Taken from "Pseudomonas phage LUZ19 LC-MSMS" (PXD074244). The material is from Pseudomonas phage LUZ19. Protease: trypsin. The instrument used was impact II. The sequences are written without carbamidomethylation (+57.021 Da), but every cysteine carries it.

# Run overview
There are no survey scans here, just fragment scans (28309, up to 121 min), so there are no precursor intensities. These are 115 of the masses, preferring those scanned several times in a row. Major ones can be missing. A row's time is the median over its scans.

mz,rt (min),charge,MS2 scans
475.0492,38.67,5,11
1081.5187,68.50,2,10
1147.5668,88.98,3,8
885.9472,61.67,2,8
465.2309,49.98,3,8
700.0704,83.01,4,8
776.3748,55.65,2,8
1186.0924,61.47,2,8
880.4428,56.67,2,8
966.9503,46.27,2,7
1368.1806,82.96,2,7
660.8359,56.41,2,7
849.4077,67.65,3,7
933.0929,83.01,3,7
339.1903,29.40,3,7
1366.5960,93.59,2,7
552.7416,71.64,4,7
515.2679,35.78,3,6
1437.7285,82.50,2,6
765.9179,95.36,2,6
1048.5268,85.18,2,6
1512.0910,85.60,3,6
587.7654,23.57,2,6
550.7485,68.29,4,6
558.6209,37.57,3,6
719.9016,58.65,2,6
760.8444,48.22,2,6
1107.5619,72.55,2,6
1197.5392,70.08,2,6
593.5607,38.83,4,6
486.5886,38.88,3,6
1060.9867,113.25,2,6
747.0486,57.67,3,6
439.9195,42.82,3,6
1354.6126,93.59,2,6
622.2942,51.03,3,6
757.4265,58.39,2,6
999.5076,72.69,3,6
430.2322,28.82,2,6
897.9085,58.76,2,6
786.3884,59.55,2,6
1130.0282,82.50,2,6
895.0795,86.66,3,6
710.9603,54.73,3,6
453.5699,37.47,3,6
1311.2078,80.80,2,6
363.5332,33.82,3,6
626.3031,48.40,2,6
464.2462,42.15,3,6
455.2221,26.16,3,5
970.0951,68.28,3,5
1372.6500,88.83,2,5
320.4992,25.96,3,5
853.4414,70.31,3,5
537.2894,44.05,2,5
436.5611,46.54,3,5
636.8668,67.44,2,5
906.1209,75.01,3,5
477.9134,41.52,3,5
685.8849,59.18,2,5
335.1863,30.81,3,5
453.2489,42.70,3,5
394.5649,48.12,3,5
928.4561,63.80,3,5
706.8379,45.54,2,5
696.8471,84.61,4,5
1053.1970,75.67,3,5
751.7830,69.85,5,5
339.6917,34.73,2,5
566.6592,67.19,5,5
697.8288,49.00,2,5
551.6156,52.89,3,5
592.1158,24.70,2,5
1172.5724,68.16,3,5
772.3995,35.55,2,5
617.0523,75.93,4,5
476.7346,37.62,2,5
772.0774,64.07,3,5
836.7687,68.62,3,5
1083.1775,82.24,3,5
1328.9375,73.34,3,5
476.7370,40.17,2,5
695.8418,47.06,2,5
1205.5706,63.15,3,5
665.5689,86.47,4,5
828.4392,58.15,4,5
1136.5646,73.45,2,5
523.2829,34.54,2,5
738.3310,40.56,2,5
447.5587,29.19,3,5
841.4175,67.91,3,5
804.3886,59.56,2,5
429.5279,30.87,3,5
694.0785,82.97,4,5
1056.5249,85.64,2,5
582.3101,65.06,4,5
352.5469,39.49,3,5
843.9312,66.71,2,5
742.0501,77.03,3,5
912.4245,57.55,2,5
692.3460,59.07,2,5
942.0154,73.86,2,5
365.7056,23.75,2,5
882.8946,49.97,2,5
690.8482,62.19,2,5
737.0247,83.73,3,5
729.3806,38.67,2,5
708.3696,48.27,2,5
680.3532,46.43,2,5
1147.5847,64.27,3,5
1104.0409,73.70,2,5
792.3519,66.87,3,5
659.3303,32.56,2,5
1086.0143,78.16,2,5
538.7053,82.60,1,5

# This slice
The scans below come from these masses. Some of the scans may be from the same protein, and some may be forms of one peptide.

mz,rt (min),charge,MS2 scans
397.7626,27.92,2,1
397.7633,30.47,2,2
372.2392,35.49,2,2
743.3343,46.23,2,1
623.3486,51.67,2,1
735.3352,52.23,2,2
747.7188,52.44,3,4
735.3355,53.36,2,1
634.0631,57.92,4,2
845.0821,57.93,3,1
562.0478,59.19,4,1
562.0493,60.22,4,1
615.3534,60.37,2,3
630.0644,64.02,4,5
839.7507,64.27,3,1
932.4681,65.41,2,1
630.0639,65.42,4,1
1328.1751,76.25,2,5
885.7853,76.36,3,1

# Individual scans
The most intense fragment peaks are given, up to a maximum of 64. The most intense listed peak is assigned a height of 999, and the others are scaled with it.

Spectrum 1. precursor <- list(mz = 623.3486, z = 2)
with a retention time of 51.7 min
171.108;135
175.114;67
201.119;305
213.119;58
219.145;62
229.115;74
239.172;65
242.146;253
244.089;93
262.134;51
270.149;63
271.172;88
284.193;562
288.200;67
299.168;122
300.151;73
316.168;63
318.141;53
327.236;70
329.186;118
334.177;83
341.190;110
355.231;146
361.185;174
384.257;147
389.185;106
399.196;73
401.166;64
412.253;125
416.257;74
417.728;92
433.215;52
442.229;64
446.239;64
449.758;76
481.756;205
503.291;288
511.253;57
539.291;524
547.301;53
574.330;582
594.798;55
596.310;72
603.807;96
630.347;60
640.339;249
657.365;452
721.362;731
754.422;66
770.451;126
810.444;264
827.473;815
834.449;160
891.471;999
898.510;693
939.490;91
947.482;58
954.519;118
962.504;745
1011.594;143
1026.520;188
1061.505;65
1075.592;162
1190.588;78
Ions assigned: y2 at 288.200 | y3 at 416.257 | y4 at 503.291 | y5 at 574.330 | y6 at 721.362 | y6^2+ at 361.185 | y7 at 834.449 | y7^2+ at 417.728 | y8 at 891.471 | y8^2+ at 446.239 | y9 at 962.504 | y9^2+ at 481.756 | y10 at 1075.592 | b3 at 284.193 | b4 at 355.231 | b5 at 412.253 | y2-17 at 271.172 | y6-64 at 657.365 | y6-64^2+ at 329.186 | y7-64 at 770.451 | y8-64 at 827.473 | y9-64 at 898.510 | y9-64^2+ at 449.758 | y10-64 at 1011.594 | a4 at 327.236 | a5 at 384.257 | int QI at 242.146 | int AGIM[+15.9949] at 389.185
Proposed peptide: GIIAGIM[+15.9949]ASQIR
Certainty: 0.99
Source protein: Tail fibre protein (gp39, A9J7C8)

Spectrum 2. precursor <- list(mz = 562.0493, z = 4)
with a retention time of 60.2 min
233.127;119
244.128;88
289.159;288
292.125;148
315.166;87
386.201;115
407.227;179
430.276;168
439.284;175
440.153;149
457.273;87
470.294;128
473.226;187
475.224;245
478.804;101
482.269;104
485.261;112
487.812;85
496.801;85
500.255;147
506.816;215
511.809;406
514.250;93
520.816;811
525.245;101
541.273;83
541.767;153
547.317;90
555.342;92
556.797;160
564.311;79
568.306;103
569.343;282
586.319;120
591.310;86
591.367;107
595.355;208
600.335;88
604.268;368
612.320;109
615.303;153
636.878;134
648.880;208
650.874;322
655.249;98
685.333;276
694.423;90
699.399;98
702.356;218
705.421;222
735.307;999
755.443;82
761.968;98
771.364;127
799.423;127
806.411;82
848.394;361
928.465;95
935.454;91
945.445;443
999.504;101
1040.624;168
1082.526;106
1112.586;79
Ions assigned: y2 at 289.159 | y4 at 475.224 | y5 at 604.268 | y6 at 735.307 | y7 at 848.394 | y8 at 945.445 | y8^2+ at 473.226 | b8^2+ at 439.284 | b9 at 1040.624 | b9^2+ at 520.816 | b10^2+ at 569.343 | b11^2+ at 650.874 | b12^2+ at 699.399 | b8-18^2+ at 430.276 | b9-18^2+ at 511.809
Proposed peptide: RPKPILATYPYPIMEADNR
Certainty: 0.99
Source protein: Tail fibre protein (gp39, A9J7C8)
Probable second peptide in the scan: KADAVTLDGGMVFEAGRDPYK (4+), giving b3 at 315.166 | b4 at 386.201 | y3 at 407.227 | b6 at 586.319 | y7 at 806.411 | y8 at 935.454 | y9 at 1082.526

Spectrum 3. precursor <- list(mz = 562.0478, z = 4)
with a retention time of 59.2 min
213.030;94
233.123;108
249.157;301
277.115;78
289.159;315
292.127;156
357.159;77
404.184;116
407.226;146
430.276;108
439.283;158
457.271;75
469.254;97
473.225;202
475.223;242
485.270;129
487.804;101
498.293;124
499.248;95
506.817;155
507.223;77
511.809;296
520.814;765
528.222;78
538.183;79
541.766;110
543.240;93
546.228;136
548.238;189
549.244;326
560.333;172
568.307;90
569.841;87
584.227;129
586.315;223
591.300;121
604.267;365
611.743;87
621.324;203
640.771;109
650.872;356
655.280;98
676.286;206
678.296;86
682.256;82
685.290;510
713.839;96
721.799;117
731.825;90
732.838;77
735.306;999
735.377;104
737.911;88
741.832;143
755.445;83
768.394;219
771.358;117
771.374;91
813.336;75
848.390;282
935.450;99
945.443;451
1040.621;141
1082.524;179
The same precursor as scan 2. Shared peaks include that scan's b11^2+, y2, y4, y5, y6, y7, y8 and y8^2+.
Ions assigned: y2 at 289.159 | y3 at 404.184 | y4 at 475.223 | y5 at 604.267 | y6 at 735.306 | y7 at 848.390 | y8 at 945.443 | y8^2+ at 473.225 | b8^2+ at 439.283 | b9 at 1040.621 | b9^2+ at 520.814 | b11^2+ at 650.872 | b8-18^2+ at 430.276 | b9-18^2+ at 511.809 | b10-18^2+ at 560.333
Proposed peptide: RPKPILATYPYPIMEADNR
Certainty: 0.99
Source protein: Tail fibre protein (gp39, A9J7C8)
Probable second peptide in the scan: KADAVTLDGGMVFEAGRDPYK (4+), giving y3 at 407.226 | b5 at 485.270 | b6 at 586.315 | y6 at 735.377 | y8 at 935.450 | y9 at 1082.524

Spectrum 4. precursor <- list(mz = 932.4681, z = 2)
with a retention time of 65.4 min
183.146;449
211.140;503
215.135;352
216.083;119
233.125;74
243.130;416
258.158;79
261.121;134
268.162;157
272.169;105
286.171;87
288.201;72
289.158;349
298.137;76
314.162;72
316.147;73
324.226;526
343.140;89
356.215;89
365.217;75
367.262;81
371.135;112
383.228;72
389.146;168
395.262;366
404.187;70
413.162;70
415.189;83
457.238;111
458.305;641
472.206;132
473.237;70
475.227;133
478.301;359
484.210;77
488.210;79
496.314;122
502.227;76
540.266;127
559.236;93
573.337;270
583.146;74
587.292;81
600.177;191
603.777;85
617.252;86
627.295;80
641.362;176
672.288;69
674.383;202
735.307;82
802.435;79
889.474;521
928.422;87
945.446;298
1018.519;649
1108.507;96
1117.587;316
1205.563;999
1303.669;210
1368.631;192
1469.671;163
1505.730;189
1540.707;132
Relative to scan 3, the neutral mass is about 381.24 Da lighter. The peaks in common include scan 3's y2, y3, y4, y6 and y8.
Ions assigned: y2 at 289.158 | y3 at 404.187 | y4 at 475.227 | y6 at 735.307 | y8 at 945.446 | y9 at 1108.507 | y10 at 1205.563 | y11 at 1368.631 | y12 at 1469.671 | y13 at 1540.707 | b2 at 211.140 | b3 at 324.226 | b4 at 395.262 | b5 at 496.314 | y8-17 at 928.422 | b5-18 at 478.301 | b6-18 at 641.362 | a2 at 183.146 | int YP at 261.121
Proposed peptide: PILATYPYPIMEADNR
Certainty: 0.99
Source protein: Tail fibre protein (gp39, A9J7C8)

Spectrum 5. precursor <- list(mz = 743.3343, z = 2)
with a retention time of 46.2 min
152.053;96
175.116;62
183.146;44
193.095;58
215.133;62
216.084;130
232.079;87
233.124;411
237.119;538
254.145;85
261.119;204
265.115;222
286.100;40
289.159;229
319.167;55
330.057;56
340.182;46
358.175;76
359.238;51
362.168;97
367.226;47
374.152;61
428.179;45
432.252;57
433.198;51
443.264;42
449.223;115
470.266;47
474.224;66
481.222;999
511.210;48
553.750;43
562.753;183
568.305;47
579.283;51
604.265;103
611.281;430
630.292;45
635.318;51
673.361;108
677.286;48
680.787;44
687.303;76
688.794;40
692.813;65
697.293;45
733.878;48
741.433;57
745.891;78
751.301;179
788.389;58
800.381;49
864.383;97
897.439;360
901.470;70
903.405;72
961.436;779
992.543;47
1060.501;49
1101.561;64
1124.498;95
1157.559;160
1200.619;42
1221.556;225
Ions assigned: y1 at 175.116 | y2 at 289.159 | y5 at 604.265 | y6 at 751.301 | y7 at 864.383 | y8 at 961.436 | y8^2+ at 481.222 | y9 at 1124.498 | y9^2+ at 562.753 | y10 at 1221.556 | y10^2+ at 611.281 | y11^2+ at 692.813 | b2 at 265.115 | b3 at 362.168 | y6-64 at 687.303 | y7-64 at 800.381 | y8-64 at 897.439 | y8-64^2+ at 449.223 | y9-64 at 1060.501 | y9-18^2+ at 553.750 | y10-64 at 1157.559 | y10-64^2+ at 579.283 | a2 at 237.119 | int PYP at 358.175
Proposed peptide: TYPYPIM[+15.9949]EADNR
Certainty: 0.99
Source protein: Tail fibre protein (gp39, A9J7C8)

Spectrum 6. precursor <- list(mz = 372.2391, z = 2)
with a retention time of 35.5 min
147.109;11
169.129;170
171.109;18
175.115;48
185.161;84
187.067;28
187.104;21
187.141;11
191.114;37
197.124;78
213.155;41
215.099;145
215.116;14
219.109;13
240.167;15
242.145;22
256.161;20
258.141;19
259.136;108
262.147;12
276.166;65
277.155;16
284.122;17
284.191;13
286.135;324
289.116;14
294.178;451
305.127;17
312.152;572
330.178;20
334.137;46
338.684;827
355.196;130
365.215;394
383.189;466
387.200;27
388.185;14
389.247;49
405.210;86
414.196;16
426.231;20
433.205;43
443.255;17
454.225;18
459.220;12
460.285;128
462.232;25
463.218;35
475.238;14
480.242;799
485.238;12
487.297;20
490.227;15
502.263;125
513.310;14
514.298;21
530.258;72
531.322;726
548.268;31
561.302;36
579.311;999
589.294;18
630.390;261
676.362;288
Ions assigned: y1 at 175.115 | y2 at 276.166 | y3 at 389.247 | y4 at 460.285 | y5 at 531.322 | y6 at 630.390 | b3 at 284.191 | y2-17 at 259.136 | y4-17 at 443.255 | y5-18 at 513.310 | y5-17 at 514.298 | a2 at 185.161
Proposed peptide: IVAALTR
Certainty: 0.99
Source protein: Tail fibre protein (gp39, A9J7C8)

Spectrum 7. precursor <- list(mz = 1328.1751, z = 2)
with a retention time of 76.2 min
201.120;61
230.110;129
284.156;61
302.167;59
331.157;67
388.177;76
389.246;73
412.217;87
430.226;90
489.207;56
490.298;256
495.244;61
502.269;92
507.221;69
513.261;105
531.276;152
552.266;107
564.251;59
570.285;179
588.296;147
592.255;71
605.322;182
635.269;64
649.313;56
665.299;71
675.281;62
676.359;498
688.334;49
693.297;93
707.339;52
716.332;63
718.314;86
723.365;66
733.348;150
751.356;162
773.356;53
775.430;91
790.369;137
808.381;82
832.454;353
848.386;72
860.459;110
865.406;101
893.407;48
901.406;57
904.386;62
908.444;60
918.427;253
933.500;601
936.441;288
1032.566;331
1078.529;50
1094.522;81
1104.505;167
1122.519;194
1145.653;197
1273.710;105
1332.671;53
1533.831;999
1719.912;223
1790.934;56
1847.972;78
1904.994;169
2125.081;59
Ions assigned: y3 at 389.246 | y4 at 490.298 | y5 at 605.322 | y6 at 676.359 | y7 at 775.430 | y8 at 832.454 | y9 at 933.500 | y10 at 1032.566 | y11 at 1145.653 | y12 at 1273.710 | y14 at 1533.831 | y15 at 1719.912 | y15^2+ at 860.459 | y16 at 1790.934 | y17 at 1847.972 | y18 at 1904.994 | y20 at 2125.081 | b2 at 201.120 | b3 at 302.167 | b4 at 430.226 | b5 at 531.276 | b6 at 588.296 | b7 at 751.356 | b8 at 808.381 | b9 at 865.406 | b10 at 936.441 | b11 at 1122.519 | b3-18 at 284.156 | b4-18 at 412.217 | b5-18 at 513.261 | b6-18 at 570.285 | b7-18 at 733.348 | b8-18 at 790.369 | b9-17 at 848.386 | b10-18 at 918.427 | b11-18 at 1104.505 | a7 at 723.365 | a10 at 908.444 | a11 at 1094.522 | int PYQL at 502.269
Proposed peptide: SLTQTGYGGAWPYQLVTGVADTTLR
Certainty: 0.99
Source protein: Tail fibre protein (gp39, A9J7C8)

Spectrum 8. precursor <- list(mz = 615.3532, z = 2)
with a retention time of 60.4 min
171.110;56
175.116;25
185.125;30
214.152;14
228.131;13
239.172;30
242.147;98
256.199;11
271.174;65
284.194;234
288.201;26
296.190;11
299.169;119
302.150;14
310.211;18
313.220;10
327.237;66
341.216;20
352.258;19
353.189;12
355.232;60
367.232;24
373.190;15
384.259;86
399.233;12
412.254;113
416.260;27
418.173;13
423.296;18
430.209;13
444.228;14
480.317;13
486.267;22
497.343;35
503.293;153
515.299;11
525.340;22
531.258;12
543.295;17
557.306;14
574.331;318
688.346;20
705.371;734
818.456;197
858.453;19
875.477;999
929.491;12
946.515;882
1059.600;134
Compared with scan 1, the neutral mass is about 15.99 Da lighter. Shared peaks include scan 1's b3, b4, b5, y2, y3, y4 and y5. Shifted by that mass, divided by the ion's charge: that scan's y6 to 705.371, y6^2+ to 353.189, y7 to 818.456, y8 to 875.477, y9 to 946.515.
Ions assigned: y1 at 175.116 | y2 at 288.201 | y3 at 416.260 | y4 at 503.293 | y5 at 574.331 | y6 at 705.371 | y6^2+ at 353.189 | y7 at 818.456 | y8 at 875.477 | y9 at 946.515 | y10 at 1059.600 | b2 at 171.110 | b3 at 284.194 | b4 at 355.232 | b5 at 412.254 | b6 at 525.340 | y2-17 at 271.174 | y3-17 at 399.233 | y4-17 at 486.267 | y5-17 at 557.306 | y6-17 at 688.346 | y8-17 at 858.453 | y9-17 at 929.491 | a3 at 256.199 | a4 at 327.237 | a5 at 384.259 | a6 at 497.343 | int GIM at 302.150 | int AGIM at 373.190 | int MASQ at 418.173
Proposed peptide: GIIAGIMASQIR
Certainty: 0.99
Source protein: Tail fibre protein (gp39, A9J7C8)

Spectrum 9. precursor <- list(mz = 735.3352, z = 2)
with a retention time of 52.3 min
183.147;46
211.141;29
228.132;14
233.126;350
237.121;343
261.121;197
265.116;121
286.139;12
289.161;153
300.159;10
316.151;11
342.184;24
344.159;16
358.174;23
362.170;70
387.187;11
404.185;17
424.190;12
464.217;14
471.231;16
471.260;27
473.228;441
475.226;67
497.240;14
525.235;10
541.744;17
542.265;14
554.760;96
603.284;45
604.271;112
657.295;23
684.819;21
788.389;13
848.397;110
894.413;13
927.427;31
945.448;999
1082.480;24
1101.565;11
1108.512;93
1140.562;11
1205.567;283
Compared with scan 5, this peptide measures about 16.00 Da lighter. The peaks in common include that scan's b2, b3, y2 and y5. Moved by the same mass, divided by the ion's charge: that scan's y7 to 848.397, y8 to 945.448, y8^2+ to 473.228, y9 to 1108.512, y9^2+ to 554.760.
Ions assigned: y2 at 289.161 | y3 at 404.185 | y4 at 475.226 | y5 at 604.271 | y7 at 848.397 | y8 at 945.448 | y8^2+ at 473.228 | y9 at 1108.512 | y9^2+ at 554.760 | y10 at 1205.567 | y10^2+ at 603.284 | y11^2+ at 684.819 | b2 at 265.116 | b3 at 362.170 | b4 at 525.235 | y8-18 at 927.427 | y8-18^2+ at 464.217 | b3-18 at 344.159 | a2 at 237.121 | a4 at 497.240 | int PIM at 342.184 | int PYP at 358.174 | int YPY at 424.190 | int PIME at 471.231 | int PYPI at 471.260 | int PIMEA at 542.265 | int PIMEAD at 657.295
Proposed peptide: TYPYPIMEADNR
Certainty: 0.99
Source protein: Tail fibre protein (gp39, A9J7C8)

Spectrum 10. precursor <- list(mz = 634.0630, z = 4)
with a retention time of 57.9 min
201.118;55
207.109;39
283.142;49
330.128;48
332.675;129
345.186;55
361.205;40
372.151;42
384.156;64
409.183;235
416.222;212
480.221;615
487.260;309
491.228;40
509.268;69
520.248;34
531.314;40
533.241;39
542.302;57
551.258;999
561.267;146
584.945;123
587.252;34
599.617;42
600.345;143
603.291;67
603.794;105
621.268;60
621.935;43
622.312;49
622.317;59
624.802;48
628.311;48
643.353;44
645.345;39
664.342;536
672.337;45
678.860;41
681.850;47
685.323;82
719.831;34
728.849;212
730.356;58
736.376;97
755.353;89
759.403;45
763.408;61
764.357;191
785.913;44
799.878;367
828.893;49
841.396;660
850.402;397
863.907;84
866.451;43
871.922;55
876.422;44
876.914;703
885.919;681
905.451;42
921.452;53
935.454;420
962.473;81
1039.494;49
Ions assigned: y3 at 409.183 | y4 at 480.221 | y5 at 551.258 | y6 at 664.342 | y6^2+ at 332.675 | y7 at 763.408 | b10^2+ at 603.794 | b11^2+ at 685.323 | b12^2+ at 728.849 | b13^2+ at 764.357 | b14^2+ at 799.878 | b15^2+ at 850.402 | b16^2+ at 885.919 | b17^2+ at 935.454 | y3-64 at 345.186 | y4-64 at 416.222 | y5-64 at 487.260 | y5-18 at 533.241 | y6-64 at 600.345 | b12-18^2+ at 719.831 | b13-18^2+ at 755.353 | b15-18^2+ at 841.396 | b16-18^2+ at 876.914
Proposed peptide: EVRPEDTLEHYSAATAVLAASM[+15.9949]R
Certainty: 0.99
Source protein: Tail fibre protein (gp39, A9J7C8)

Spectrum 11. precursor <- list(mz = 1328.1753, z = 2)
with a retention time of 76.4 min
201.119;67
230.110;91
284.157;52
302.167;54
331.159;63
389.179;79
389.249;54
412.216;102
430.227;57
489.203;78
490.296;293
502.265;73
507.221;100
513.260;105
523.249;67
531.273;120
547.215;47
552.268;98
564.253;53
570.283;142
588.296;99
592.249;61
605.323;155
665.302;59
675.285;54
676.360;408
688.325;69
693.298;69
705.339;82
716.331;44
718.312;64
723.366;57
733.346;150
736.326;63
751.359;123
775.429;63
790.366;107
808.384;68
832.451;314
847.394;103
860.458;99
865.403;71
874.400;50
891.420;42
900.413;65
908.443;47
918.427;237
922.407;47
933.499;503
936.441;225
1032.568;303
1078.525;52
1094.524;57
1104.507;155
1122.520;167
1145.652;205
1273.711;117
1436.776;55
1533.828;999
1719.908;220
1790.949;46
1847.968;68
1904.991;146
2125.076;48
Same precursor as scan 7 and at about the same time. Recurring here: scan 7's y12, y14, y15, y15^2+, y16, y17, y18 and y20.
Ions assigned: y3 at 389.249 | y4 at 490.296 | y5 at 605.323 | y6 at 676.360 | y7 at 775.429 | y8 at 832.451 | y9 at 933.499 | y10 at 1032.568 | y11 at 1145.652 | y12 at 1273.711 | y13 at 1436.776 | y14 at 1533.828 | y15 at 1719.908 | y15^2+ at 860.458 | y16 at 1790.949 | y17 at 1847.968 | y18 at 1904.991 | y20 at 2125.076 | b3 at 302.167 | b4 at 430.227 | b5 at 531.273 | b6 at 588.296 | b7 at 751.359 | b8 at 808.384 | b9 at 865.403 | b10 at 936.441 | b11 at 1122.520 | b3-18 at 284.157 | b4-18 at 412.216 | b5-18 at 513.260 | b6-18 at 570.283 | b7-18 at 733.346 | b8-18 at 790.366 | b9-18 at 847.394 | b10-18 at 918.427 | b11-18 at 1104.507 | a7 at 723.366 | a10 at 908.443 | a11 at 1094.524 | int TQT at 331.159 | int PYQ at 389.179 | int PYQL at 502.265
Proposed peptide: SLTQTGYGGAWPYQLVTGVADTTLR
Certainty: 0.99
Source protein: Tail fibre protein (gp39, A9J7C8)

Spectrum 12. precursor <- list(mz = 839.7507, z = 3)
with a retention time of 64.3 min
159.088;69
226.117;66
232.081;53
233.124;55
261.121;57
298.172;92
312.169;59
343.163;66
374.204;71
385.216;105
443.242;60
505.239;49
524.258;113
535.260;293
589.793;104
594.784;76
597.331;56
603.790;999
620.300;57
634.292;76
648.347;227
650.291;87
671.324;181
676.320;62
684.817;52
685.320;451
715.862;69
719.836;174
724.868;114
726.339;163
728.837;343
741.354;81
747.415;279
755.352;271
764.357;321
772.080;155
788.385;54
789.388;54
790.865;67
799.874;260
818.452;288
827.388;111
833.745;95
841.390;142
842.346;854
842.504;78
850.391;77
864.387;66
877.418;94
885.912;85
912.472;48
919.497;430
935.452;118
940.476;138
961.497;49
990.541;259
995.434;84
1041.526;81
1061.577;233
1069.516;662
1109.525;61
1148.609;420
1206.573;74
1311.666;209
Against scan 10, the neutral mass is about 15.99 Da lighter. Shared peaks include that scan's b10^2+, b11^2+, b12^2+, b13^2+, b14^2+, b15^2+, b16^2+ and b17^2+. Moved by the same mass: scan 10's y5 to 535.260, y6 to 648.347, y7 to 747.415.
Ions assigned: y5 at 535.260 | y6 at 648.347 | y7 at 747.415 | y8 at 818.452 | y9 at 919.497 | y10 at 990.541 | y11 at 1061.577 | y12 at 1148.609 | y13 at 1311.666 | y14^2+ at 724.868 | y15^2+ at 789.388 | b3 at 385.216 | b6 at 726.339 | b7 at 827.388 | b8 at 940.476 | b9 at 1069.516 | b10 at 1206.573 | b10^2+ at 603.790 | b11^2+ at 685.320 | b12^2+ at 728.837 | b13^2+ at 764.357 | b14^2+ at 799.874 | b15^2+ at 850.391 | b16^2+ at 885.912 | b17^2+ at 935.452 | y14-18^2+ at 715.862 | b4-17^2+ at 233.124 | b10-18^2+ at 594.784 | b11-18^2+ at 676.320 | b12-18^2+ at 719.836 | b13-18^2+ at 755.352 | b14-18^2+ at 790.865 | b15-18^2+ at 841.390 | a8 at 912.472 | parent-18^3+ at 833.745
Proposed peptide: EVRPEDTLEHYSAATAVLAASMR
Certainty: 0.99
Source protein: Tail fibre protein (gp39, A9J7C8)

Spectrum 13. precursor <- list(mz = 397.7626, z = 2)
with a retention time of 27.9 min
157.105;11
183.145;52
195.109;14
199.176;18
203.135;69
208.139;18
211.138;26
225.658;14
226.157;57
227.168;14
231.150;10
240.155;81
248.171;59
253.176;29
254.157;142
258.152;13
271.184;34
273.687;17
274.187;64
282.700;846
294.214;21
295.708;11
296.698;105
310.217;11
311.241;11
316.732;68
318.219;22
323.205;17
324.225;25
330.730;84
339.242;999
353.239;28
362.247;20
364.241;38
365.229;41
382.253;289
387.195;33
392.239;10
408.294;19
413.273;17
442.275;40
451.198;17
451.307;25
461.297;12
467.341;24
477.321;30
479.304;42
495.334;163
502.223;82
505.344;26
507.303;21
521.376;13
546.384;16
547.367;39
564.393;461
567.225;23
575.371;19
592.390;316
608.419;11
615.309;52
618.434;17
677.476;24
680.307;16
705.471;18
Ions assigned: y2 at 203.135 | y4 at 413.273 | y5^2+ at 271.184 | b2 at 254.157 | b3 at 382.253 | b4 at 479.304 | b4^2+ at 240.155 | b5 at 592.390 | b5^2+ at 296.698 | b6 at 705.471 | b6^2+ at 353.239 | b3-18 at 364.241 | b3-17 at 365.229 | b4-18 at 461.297 | b4-18^2+ at 231.150 | b5-17 at 575.371 | a4 at 451.307 | a5 at 564.393 | a6 at 677.476 | int PKP at 323.205 | int PIL at 324.225
Proposed peptide: RPKPILA
Certainty: 0.90
Source protein: Tail fibre protein (gp39, A9J7C8)

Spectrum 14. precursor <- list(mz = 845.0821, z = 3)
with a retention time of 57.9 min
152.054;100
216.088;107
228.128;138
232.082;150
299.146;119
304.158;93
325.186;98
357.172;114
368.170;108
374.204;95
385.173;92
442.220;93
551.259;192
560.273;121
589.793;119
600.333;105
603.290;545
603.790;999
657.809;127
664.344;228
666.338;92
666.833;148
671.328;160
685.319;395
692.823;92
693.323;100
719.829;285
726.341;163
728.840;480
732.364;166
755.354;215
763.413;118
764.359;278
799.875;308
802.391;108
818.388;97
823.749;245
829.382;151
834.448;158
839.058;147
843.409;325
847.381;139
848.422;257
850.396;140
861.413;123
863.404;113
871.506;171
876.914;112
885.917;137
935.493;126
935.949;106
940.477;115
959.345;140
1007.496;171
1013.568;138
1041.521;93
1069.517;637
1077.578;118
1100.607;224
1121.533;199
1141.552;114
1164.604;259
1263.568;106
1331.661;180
Same neutral mass as scan 10, in a different charge state and at about the same time. Recurring here: scan 10's b12^2+, b13^2+, b14^2+, b15^2+, b16^2+, y5, y6 and y7.
Ions assigned: y5 at 551.259 | y6 at 664.344 | y7 at 763.413 | y8 at 834.448 | y9 at 935.493 | y11 at 1077.578 | y12 at 1164.604 | b6 at 726.341 | b8 at 940.477 | b9 at 1069.517 | b10^2+ at 603.790 | b11^2+ at 685.319 | b12^2+ at 728.840 | b13^2+ at 764.359 | b14^2+ at 799.875 | b15^2+ at 850.396 | b16^2+ at 885.917 | y11-64 at 1013.568 | y12-64 at 1100.607 | b12-18^2+ at 719.829 | b13-18^2+ at 755.354 | b16-18^2+ at 876.914 | a9 at 1041.521 | parent-64^3+ at 823.749
Proposed peptide: EVRPEDTLEHYSAATAVLAASM[+15.9949]R
Certainty: 0.99
Source protein: Tail fibre protein (gp39, A9J7C8)

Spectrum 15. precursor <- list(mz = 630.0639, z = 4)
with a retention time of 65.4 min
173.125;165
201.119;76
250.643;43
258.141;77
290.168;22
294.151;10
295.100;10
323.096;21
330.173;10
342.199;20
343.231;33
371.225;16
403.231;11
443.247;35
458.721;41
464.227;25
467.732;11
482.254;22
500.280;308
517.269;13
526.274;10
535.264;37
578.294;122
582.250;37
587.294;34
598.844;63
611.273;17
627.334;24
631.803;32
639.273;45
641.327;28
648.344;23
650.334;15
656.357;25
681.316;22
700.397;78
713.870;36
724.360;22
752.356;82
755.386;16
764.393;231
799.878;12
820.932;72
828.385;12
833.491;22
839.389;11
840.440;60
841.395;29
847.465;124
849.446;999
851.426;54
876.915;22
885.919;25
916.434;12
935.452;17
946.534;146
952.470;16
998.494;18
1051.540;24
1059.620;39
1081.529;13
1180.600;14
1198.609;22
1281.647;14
The same neutral mass as scan 12, at another charge. The peaks in common include scan 12's b14^2+, b16^2+, b17^2+, y5 and y6.
Ions assigned: y4 at 464.227 | y5 at 535.264 | y6 at 648.344 | b14^2+ at 799.878 | b16^2+ at 885.919 | b17^2+ at 935.452 | b15-18^2+ at 841.395 | b16-18^2+ at 876.915 | a2 at 201.119
Proposed peptide: EVRPEDTLEHYSAATAVLAASMR
Certainty: 0.60
Source protein: Tail fibre protein (gp39, A9J7C8), if the peptide is right

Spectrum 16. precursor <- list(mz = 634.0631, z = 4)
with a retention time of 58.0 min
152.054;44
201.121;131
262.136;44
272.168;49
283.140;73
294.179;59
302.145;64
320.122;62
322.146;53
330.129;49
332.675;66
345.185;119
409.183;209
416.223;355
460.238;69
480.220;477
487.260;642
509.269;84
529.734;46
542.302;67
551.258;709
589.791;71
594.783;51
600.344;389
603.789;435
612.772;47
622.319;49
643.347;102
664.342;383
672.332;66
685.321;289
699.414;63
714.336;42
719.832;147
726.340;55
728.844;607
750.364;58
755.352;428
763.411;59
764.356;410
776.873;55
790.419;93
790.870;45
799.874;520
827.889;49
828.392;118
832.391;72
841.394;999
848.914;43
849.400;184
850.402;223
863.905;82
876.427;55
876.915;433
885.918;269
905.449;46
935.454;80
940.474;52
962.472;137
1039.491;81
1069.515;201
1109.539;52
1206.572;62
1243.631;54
The same precursor as scan 10 and at about the same time. The peaks in common include that scan's b16^2+, b17^2+, y3, y4, y5, y6, y6^2+ and y7.
Ions assigned: y3 at 409.183 | y4 at 480.220 | y5 at 551.258 | y6 at 664.342 | y6^2+ at 332.675 | y7 at 763.411 | b6 at 726.340 | b8 at 940.474 | b9 at 1069.515 | b10 at 1206.572 | b10^2+ at 603.789 | b11^2+ at 685.321 | b12^2+ at 728.844 | b13^2+ at 764.356 | b14^2+ at 799.874 | b15^2+ at 850.402 | b16^2+ at 885.918 | b17^2+ at 935.454 | y3-64 at 345.185 | y4-64 at 416.223 | y5-64 at 487.260 | y6-64 at 600.344 | y7-64 at 699.414 | b10-18^2+ at 594.783 | b12-18^2+ at 719.832 | b13-18^2+ at 755.352 | b14-18^2+ at 790.870 | b15-18^2+ at 841.394 | b16-18^2+ at 876.915 | a2 at 201.121
Proposed peptide: EVRPEDTLEHYSAATAVLAASM[+15.9949]R
Certainty: 0.99
Source protein: Tail fibre protein (gp39, A9J7C8)

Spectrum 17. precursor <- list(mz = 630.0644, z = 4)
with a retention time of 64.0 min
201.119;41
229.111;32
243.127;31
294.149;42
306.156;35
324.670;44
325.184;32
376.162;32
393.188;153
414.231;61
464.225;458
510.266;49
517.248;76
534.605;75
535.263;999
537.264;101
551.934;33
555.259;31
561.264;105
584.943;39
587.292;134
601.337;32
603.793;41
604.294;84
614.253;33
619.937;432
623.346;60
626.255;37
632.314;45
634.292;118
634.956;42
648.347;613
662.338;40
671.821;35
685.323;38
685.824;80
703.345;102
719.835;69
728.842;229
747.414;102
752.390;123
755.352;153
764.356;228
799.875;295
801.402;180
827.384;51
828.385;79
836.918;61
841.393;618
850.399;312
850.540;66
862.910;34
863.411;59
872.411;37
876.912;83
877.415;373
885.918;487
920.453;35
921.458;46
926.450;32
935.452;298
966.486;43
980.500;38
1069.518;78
The same neutral mass as scan 12, in a different charge state and at about the same time. The peaks in common include that scan's b13^2+, b14^2+, b15^2+, b16^2+, b17^2+, y5, y6 and y7.
Ions assigned: y2 at 306.156 | y3 at 393.188 | y4 at 464.225 | y5 at 535.263 | y6 at 648.347 | y7 at 747.414 | b7 at 827.384 | b9 at 1069.518 | b10^2+ at 603.793 | b11^2+ at 685.323 | b12^2+ at 728.842 | b13^2+ at 764.356 | b14^2+ at 799.875 | b15^2+ at 850.399 | b16^2+ at 885.918 | b17^2+ at 935.452 | y3-17 at 376.162 | y5-18 at 517.248 | y16-18^2+ at 836.918 | b12-18^2+ at 719.835 | b13-18^2+ at 755.352 | b15-18^2+ at 841.393 | b16-18^2+ at 876.912 | b16-17^2+ at 877.415 | b17-18^2+ at 926.450
Proposed peptide: EVRPEDTLEHYSAATAVLAASMR
Certainty: 0.99
Source protein: Tail fibre protein (gp39, A9J7C8)

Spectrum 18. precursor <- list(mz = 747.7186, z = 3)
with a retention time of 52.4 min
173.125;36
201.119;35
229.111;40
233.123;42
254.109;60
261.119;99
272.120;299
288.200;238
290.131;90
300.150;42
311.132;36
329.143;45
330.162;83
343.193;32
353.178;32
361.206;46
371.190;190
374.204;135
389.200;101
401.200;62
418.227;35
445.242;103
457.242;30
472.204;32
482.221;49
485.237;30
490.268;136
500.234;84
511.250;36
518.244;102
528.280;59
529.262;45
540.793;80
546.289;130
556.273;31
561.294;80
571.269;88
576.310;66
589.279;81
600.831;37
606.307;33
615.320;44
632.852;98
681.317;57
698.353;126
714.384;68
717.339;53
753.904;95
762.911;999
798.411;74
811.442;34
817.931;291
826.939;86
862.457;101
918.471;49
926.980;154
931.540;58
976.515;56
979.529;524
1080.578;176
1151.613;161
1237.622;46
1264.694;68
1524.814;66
Ions assigned: y2 at 288.200 | y5 at 561.294 | y6 at 698.353 | y7 at 811.442 | y9 at 979.529 | y9^2+ at 490.268 | y10 at 1080.578 | y10^2+ at 540.793 | y11 at 1151.613 | y11^2+ at 576.310 | y12 at 1264.694 | y12^2+ at 632.852 | y13^2+ at 714.384 | y14 at 1524.814 | y14^2+ at 762.911 | y15^2+ at 826.939 | y16^2+ at 862.457 | y17^2+ at 926.980 | y18^2+ at 976.515 | b3 at 290.131 | b4 at 389.200 | b5 at 518.244 | b6 at 589.279 | b7 at 717.339 | y4-17 at 457.242 | y14-18^2+ at 753.904 | y15-18^2+ at 817.931 | y17-17^2+ at 918.471 | b3-18 at 272.120 | b4-18 at 371.190 | b5-18 at 500.234 | b6-18 at 571.269 | a4 at 361.206 | int EAQ-18 at 311.132 | int EAQ at 329.143 | int TVE at 330.162 | int PYL at 374.204 | int TVEA at 401.200 | int PYLA at 445.242 | int PYLAT at 546.289
Proposed peptide: STTVEAQPYLATPAIHSADLR
Certainty: 0.99
Source protein: Tail fibre protein (gp39, A9J7C8)

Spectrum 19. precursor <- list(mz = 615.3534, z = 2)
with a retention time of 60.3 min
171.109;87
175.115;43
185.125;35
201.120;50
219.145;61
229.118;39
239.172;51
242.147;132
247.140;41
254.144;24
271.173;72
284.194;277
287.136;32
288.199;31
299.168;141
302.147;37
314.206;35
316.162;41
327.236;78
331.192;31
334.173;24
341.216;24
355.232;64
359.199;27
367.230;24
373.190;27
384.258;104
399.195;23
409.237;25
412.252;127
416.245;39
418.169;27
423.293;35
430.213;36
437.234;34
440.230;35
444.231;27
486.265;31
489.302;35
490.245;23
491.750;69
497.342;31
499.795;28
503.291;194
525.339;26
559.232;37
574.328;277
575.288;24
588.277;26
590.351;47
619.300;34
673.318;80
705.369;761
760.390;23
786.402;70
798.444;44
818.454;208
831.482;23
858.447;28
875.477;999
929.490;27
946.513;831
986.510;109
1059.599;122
Same precursor as scan 8 and at about the same time. Shared peaks include that scan's y2, y4, y5, y6, y7, y8, y9 and y10.
Ions assigned: y2 at 288.199 | y4 at 503.291 | y5 at 574.328 | y6 at 705.369 | y7 at 818.454 | y8 at 875.477 | y9 at 946.513 | y10 at 1059.599 | b3 at 284.194 | b4 at 355.232 | b5 at 412.252 | b6 at 525.339 | y2-17 at 271.173 | y4-17 at 486.265 | y8-17 at 858.447 | y9-17 at 929.490 | a4 at 327.236 | a5 at 384.258 | a6 at 497.342 | int QI at 242.147 | int ASQ at 287.136 | int AGIM at 373.190
Proposed peptide: GIIAGIMASQIR
Certainty: 0.99
Source protein: Tail fibre protein (gp39, A9J7C8)

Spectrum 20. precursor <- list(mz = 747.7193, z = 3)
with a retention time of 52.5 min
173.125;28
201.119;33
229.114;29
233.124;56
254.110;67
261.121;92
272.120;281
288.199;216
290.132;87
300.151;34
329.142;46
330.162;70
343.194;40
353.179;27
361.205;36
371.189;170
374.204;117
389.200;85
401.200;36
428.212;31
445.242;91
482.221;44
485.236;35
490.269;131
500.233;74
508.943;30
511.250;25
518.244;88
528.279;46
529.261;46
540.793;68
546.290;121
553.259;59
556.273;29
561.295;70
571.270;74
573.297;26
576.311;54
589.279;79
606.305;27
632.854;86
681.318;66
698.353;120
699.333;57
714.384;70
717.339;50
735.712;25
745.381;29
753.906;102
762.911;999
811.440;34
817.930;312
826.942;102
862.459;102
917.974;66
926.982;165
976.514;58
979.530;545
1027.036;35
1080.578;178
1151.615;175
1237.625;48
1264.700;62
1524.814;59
The same precursor as scan 18 and at about the same time. Shared peaks include scan 18's y12^2+, y13^2+, y14, y14^2+, y15^2+, y16^2+, y17^2+ and y18^2+.
Ions assigned: y2 at 288.199 | y5 at 561.295 | y6 at 698.353 | y7 at 811.440 | y9 at 979.530 | y9^2+ at 490.269 | y10 at 1080.578 | y10^2+ at 540.793 | y11 at 1151.615 | y11^2+ at 576.311 | y12 at 1264.700 | y12^2+ at 632.854 | y13^2+ at 714.384 | y14 at 1524.814 | y14^2+ at 762.911 | y15^2+ at 826.942 | y16^2+ at 862.459 | y17^2+ at 926.982 | y18^2+ at 976.514 | y19^2+ at 1027.036 | b3 at 290.132 | b4 at 389.200 | b5 at 518.244 | b6 at 589.279 | b7 at 717.339 | y14-18^2+ at 753.906 | y15-18^2+ at 817.930 | y17-18^2+ at 917.974 | b3-18 at 272.120 | b4-18 at 371.189 | b5-18 at 500.233 | b6-18 at 571.270 | b7-18 at 699.333 | a4 at 361.205 | int PY at 261.121 | int EAQ at 329.142 | int PYL at 374.204 | int TVEA at 401.200 | int VEAQ at 428.212 | int PYLA at 445.242 | int PYLAT at 546.290
Proposed peptide: STTVEAQPYLATPAIHSADLR
Certainty: 0.99
Source protein: Tail fibre protein (gp39, A9J7C8)

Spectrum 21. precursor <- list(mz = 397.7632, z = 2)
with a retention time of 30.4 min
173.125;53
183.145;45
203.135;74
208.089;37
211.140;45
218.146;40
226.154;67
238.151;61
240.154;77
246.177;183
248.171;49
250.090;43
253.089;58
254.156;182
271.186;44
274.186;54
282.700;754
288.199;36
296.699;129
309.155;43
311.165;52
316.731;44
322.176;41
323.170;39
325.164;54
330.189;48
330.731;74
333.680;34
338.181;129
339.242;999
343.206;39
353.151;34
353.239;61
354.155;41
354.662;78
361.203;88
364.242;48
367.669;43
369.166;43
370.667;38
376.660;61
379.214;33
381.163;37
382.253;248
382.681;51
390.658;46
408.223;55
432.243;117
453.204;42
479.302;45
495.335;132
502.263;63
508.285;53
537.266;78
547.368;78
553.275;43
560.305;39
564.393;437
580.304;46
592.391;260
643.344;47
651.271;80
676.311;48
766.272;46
Same precursor as scan 13, but 3 min later. The peaks in common include scan 13's b3, b4, b4^2+, b5, b5^2+, b6^2+, y2 and y5^2+.
Ions assigned: y2 at 203.135 | y5^2+ at 271.186 | b2 at 254.156 | b3 at 382.253 | b4 at 479.302 | b4^2+ at 240.154 | b5 at 592.391 | b5^2+ at 296.699 | b6^2+ at 353.239 | b3-18 at 364.242 | a5 at 564.393
Proposed peptide: RPKPILA
Certainty: 0.90
Source protein: Tail fibre protein (gp39, A9J7C8)

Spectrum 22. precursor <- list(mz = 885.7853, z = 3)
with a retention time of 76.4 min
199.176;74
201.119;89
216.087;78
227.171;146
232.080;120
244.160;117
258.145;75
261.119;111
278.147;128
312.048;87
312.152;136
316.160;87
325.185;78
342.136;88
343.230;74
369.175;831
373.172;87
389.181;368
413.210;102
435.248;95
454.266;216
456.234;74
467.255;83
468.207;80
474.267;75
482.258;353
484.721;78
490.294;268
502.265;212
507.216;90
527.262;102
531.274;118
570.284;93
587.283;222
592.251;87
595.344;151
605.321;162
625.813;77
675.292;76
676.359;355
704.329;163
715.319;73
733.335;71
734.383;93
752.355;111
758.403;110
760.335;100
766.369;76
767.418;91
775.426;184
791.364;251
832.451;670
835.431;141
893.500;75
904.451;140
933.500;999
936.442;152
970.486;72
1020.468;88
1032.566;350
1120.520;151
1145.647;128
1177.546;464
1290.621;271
Same neutral mass as scan 7, in a different charge state and at about the same time. Shared peaks include that scan's y4, y5, y6, y7, y8, y9, y10 and y11.
Ions assigned: y4 at 490.294 | y5 at 605.321 | y6 at 676.359 | y7 at 775.426 | y8 at 832.451 | y9 at 933.500 | y9^2+ at 467.255 | y10 at 1032.566 | y11 at 1145.647 | y14^2+ at 767.418 | b5 at 531.274 | b10 at 936.442 | y7-17 at 758.403 | b6-18 at 570.284 | b8-17 at 791.364 | int VTG at 258.145 | int PYQ at 389.181 | int PYQL at 502.265
Proposed peptide: SLTQTGYGGAWPYQLVTGVADTTLR
Certainty: 0.90
Source protein: Tail fibre protein (gp39, A9J7C8)

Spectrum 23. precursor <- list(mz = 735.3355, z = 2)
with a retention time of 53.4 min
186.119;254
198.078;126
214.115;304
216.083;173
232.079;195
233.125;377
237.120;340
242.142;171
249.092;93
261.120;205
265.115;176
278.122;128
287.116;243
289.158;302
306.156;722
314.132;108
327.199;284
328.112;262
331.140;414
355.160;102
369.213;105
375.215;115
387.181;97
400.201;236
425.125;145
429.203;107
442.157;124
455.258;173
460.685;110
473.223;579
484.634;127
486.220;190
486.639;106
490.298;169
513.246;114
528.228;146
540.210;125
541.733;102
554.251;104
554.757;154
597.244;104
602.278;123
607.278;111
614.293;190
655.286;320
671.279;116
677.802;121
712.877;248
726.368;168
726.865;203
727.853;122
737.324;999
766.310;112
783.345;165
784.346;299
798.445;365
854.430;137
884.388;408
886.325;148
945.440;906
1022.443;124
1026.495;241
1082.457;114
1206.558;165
Ions assigned: y2 at 289.158 | y8 at 945.440 | y8^2+ at 473.223 | y9^2+ at 554.757 | b2 at 265.115 | a2 at 237.120
Proposed peptide: TYPYPIMEADNR
Certainty: 0.35
Source protein: Tail fibre protein (gp39, A9J7C8), if the peptide is right

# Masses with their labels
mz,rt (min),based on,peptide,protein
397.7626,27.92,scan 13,RPKPILA,gp39
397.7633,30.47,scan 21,RPKPILA,gp39
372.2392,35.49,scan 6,IVAALTR,gp39
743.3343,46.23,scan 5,TYPYPIM[+15.9949]EADNR,gp39
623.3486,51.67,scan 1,GIIAGIM[+15.9949]ASQIR,gp39
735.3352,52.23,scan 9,TYPYPIMEADNR,gp39
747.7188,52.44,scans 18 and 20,STTVEAQPYLATPAIHSADLR,gp39
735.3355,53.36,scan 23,TYPYPIMEADNR (only a guess),"gp39, if the peptide is right"
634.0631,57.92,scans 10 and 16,EVRPEDTLEHYSAATAVLAASM[+15.9949]R,gp39
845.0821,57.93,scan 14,EVRPEDTLEHYSAATAVLAASM[+15.9949]R,gp39
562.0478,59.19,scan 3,RPKPILATYPYPIMEADNR,gp39
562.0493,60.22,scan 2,RPKPILATYPYPIMEADNR,gp39
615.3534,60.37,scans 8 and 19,GIIAGIMASQIR,gp39
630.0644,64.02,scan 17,EVRPEDTLEHYSAATAVLAASMR,gp39
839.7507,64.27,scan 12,EVRPEDTLEHYSAATAVLAASMR,gp39
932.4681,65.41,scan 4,PILATYPYPIMEADNR,gp39
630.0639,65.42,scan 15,EVRPEDTLEHYSAATAVLAASMR (uncertain),"gp39, if the peptide is right"
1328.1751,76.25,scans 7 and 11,SLTQTGYGGAWPYQLVTGVADTTLR,gp39
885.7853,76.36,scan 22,SLTQTGYGGAWPYQLVTGVADTTLR,gp39

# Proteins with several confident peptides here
- Scans 1, 2, 3, 4, 5, 6, 7, 8, 9, 10, 11, 12, 13, 14, 16, 17, 18, 19, 20, 21 and 22: 9 peptides of Tail fibre protein (gp39, A9J7C8). These scans cover residues 3-33, 40-46, 51-98 and 103-123 of its 152 residues. Scans 15 and 23 may belong here too.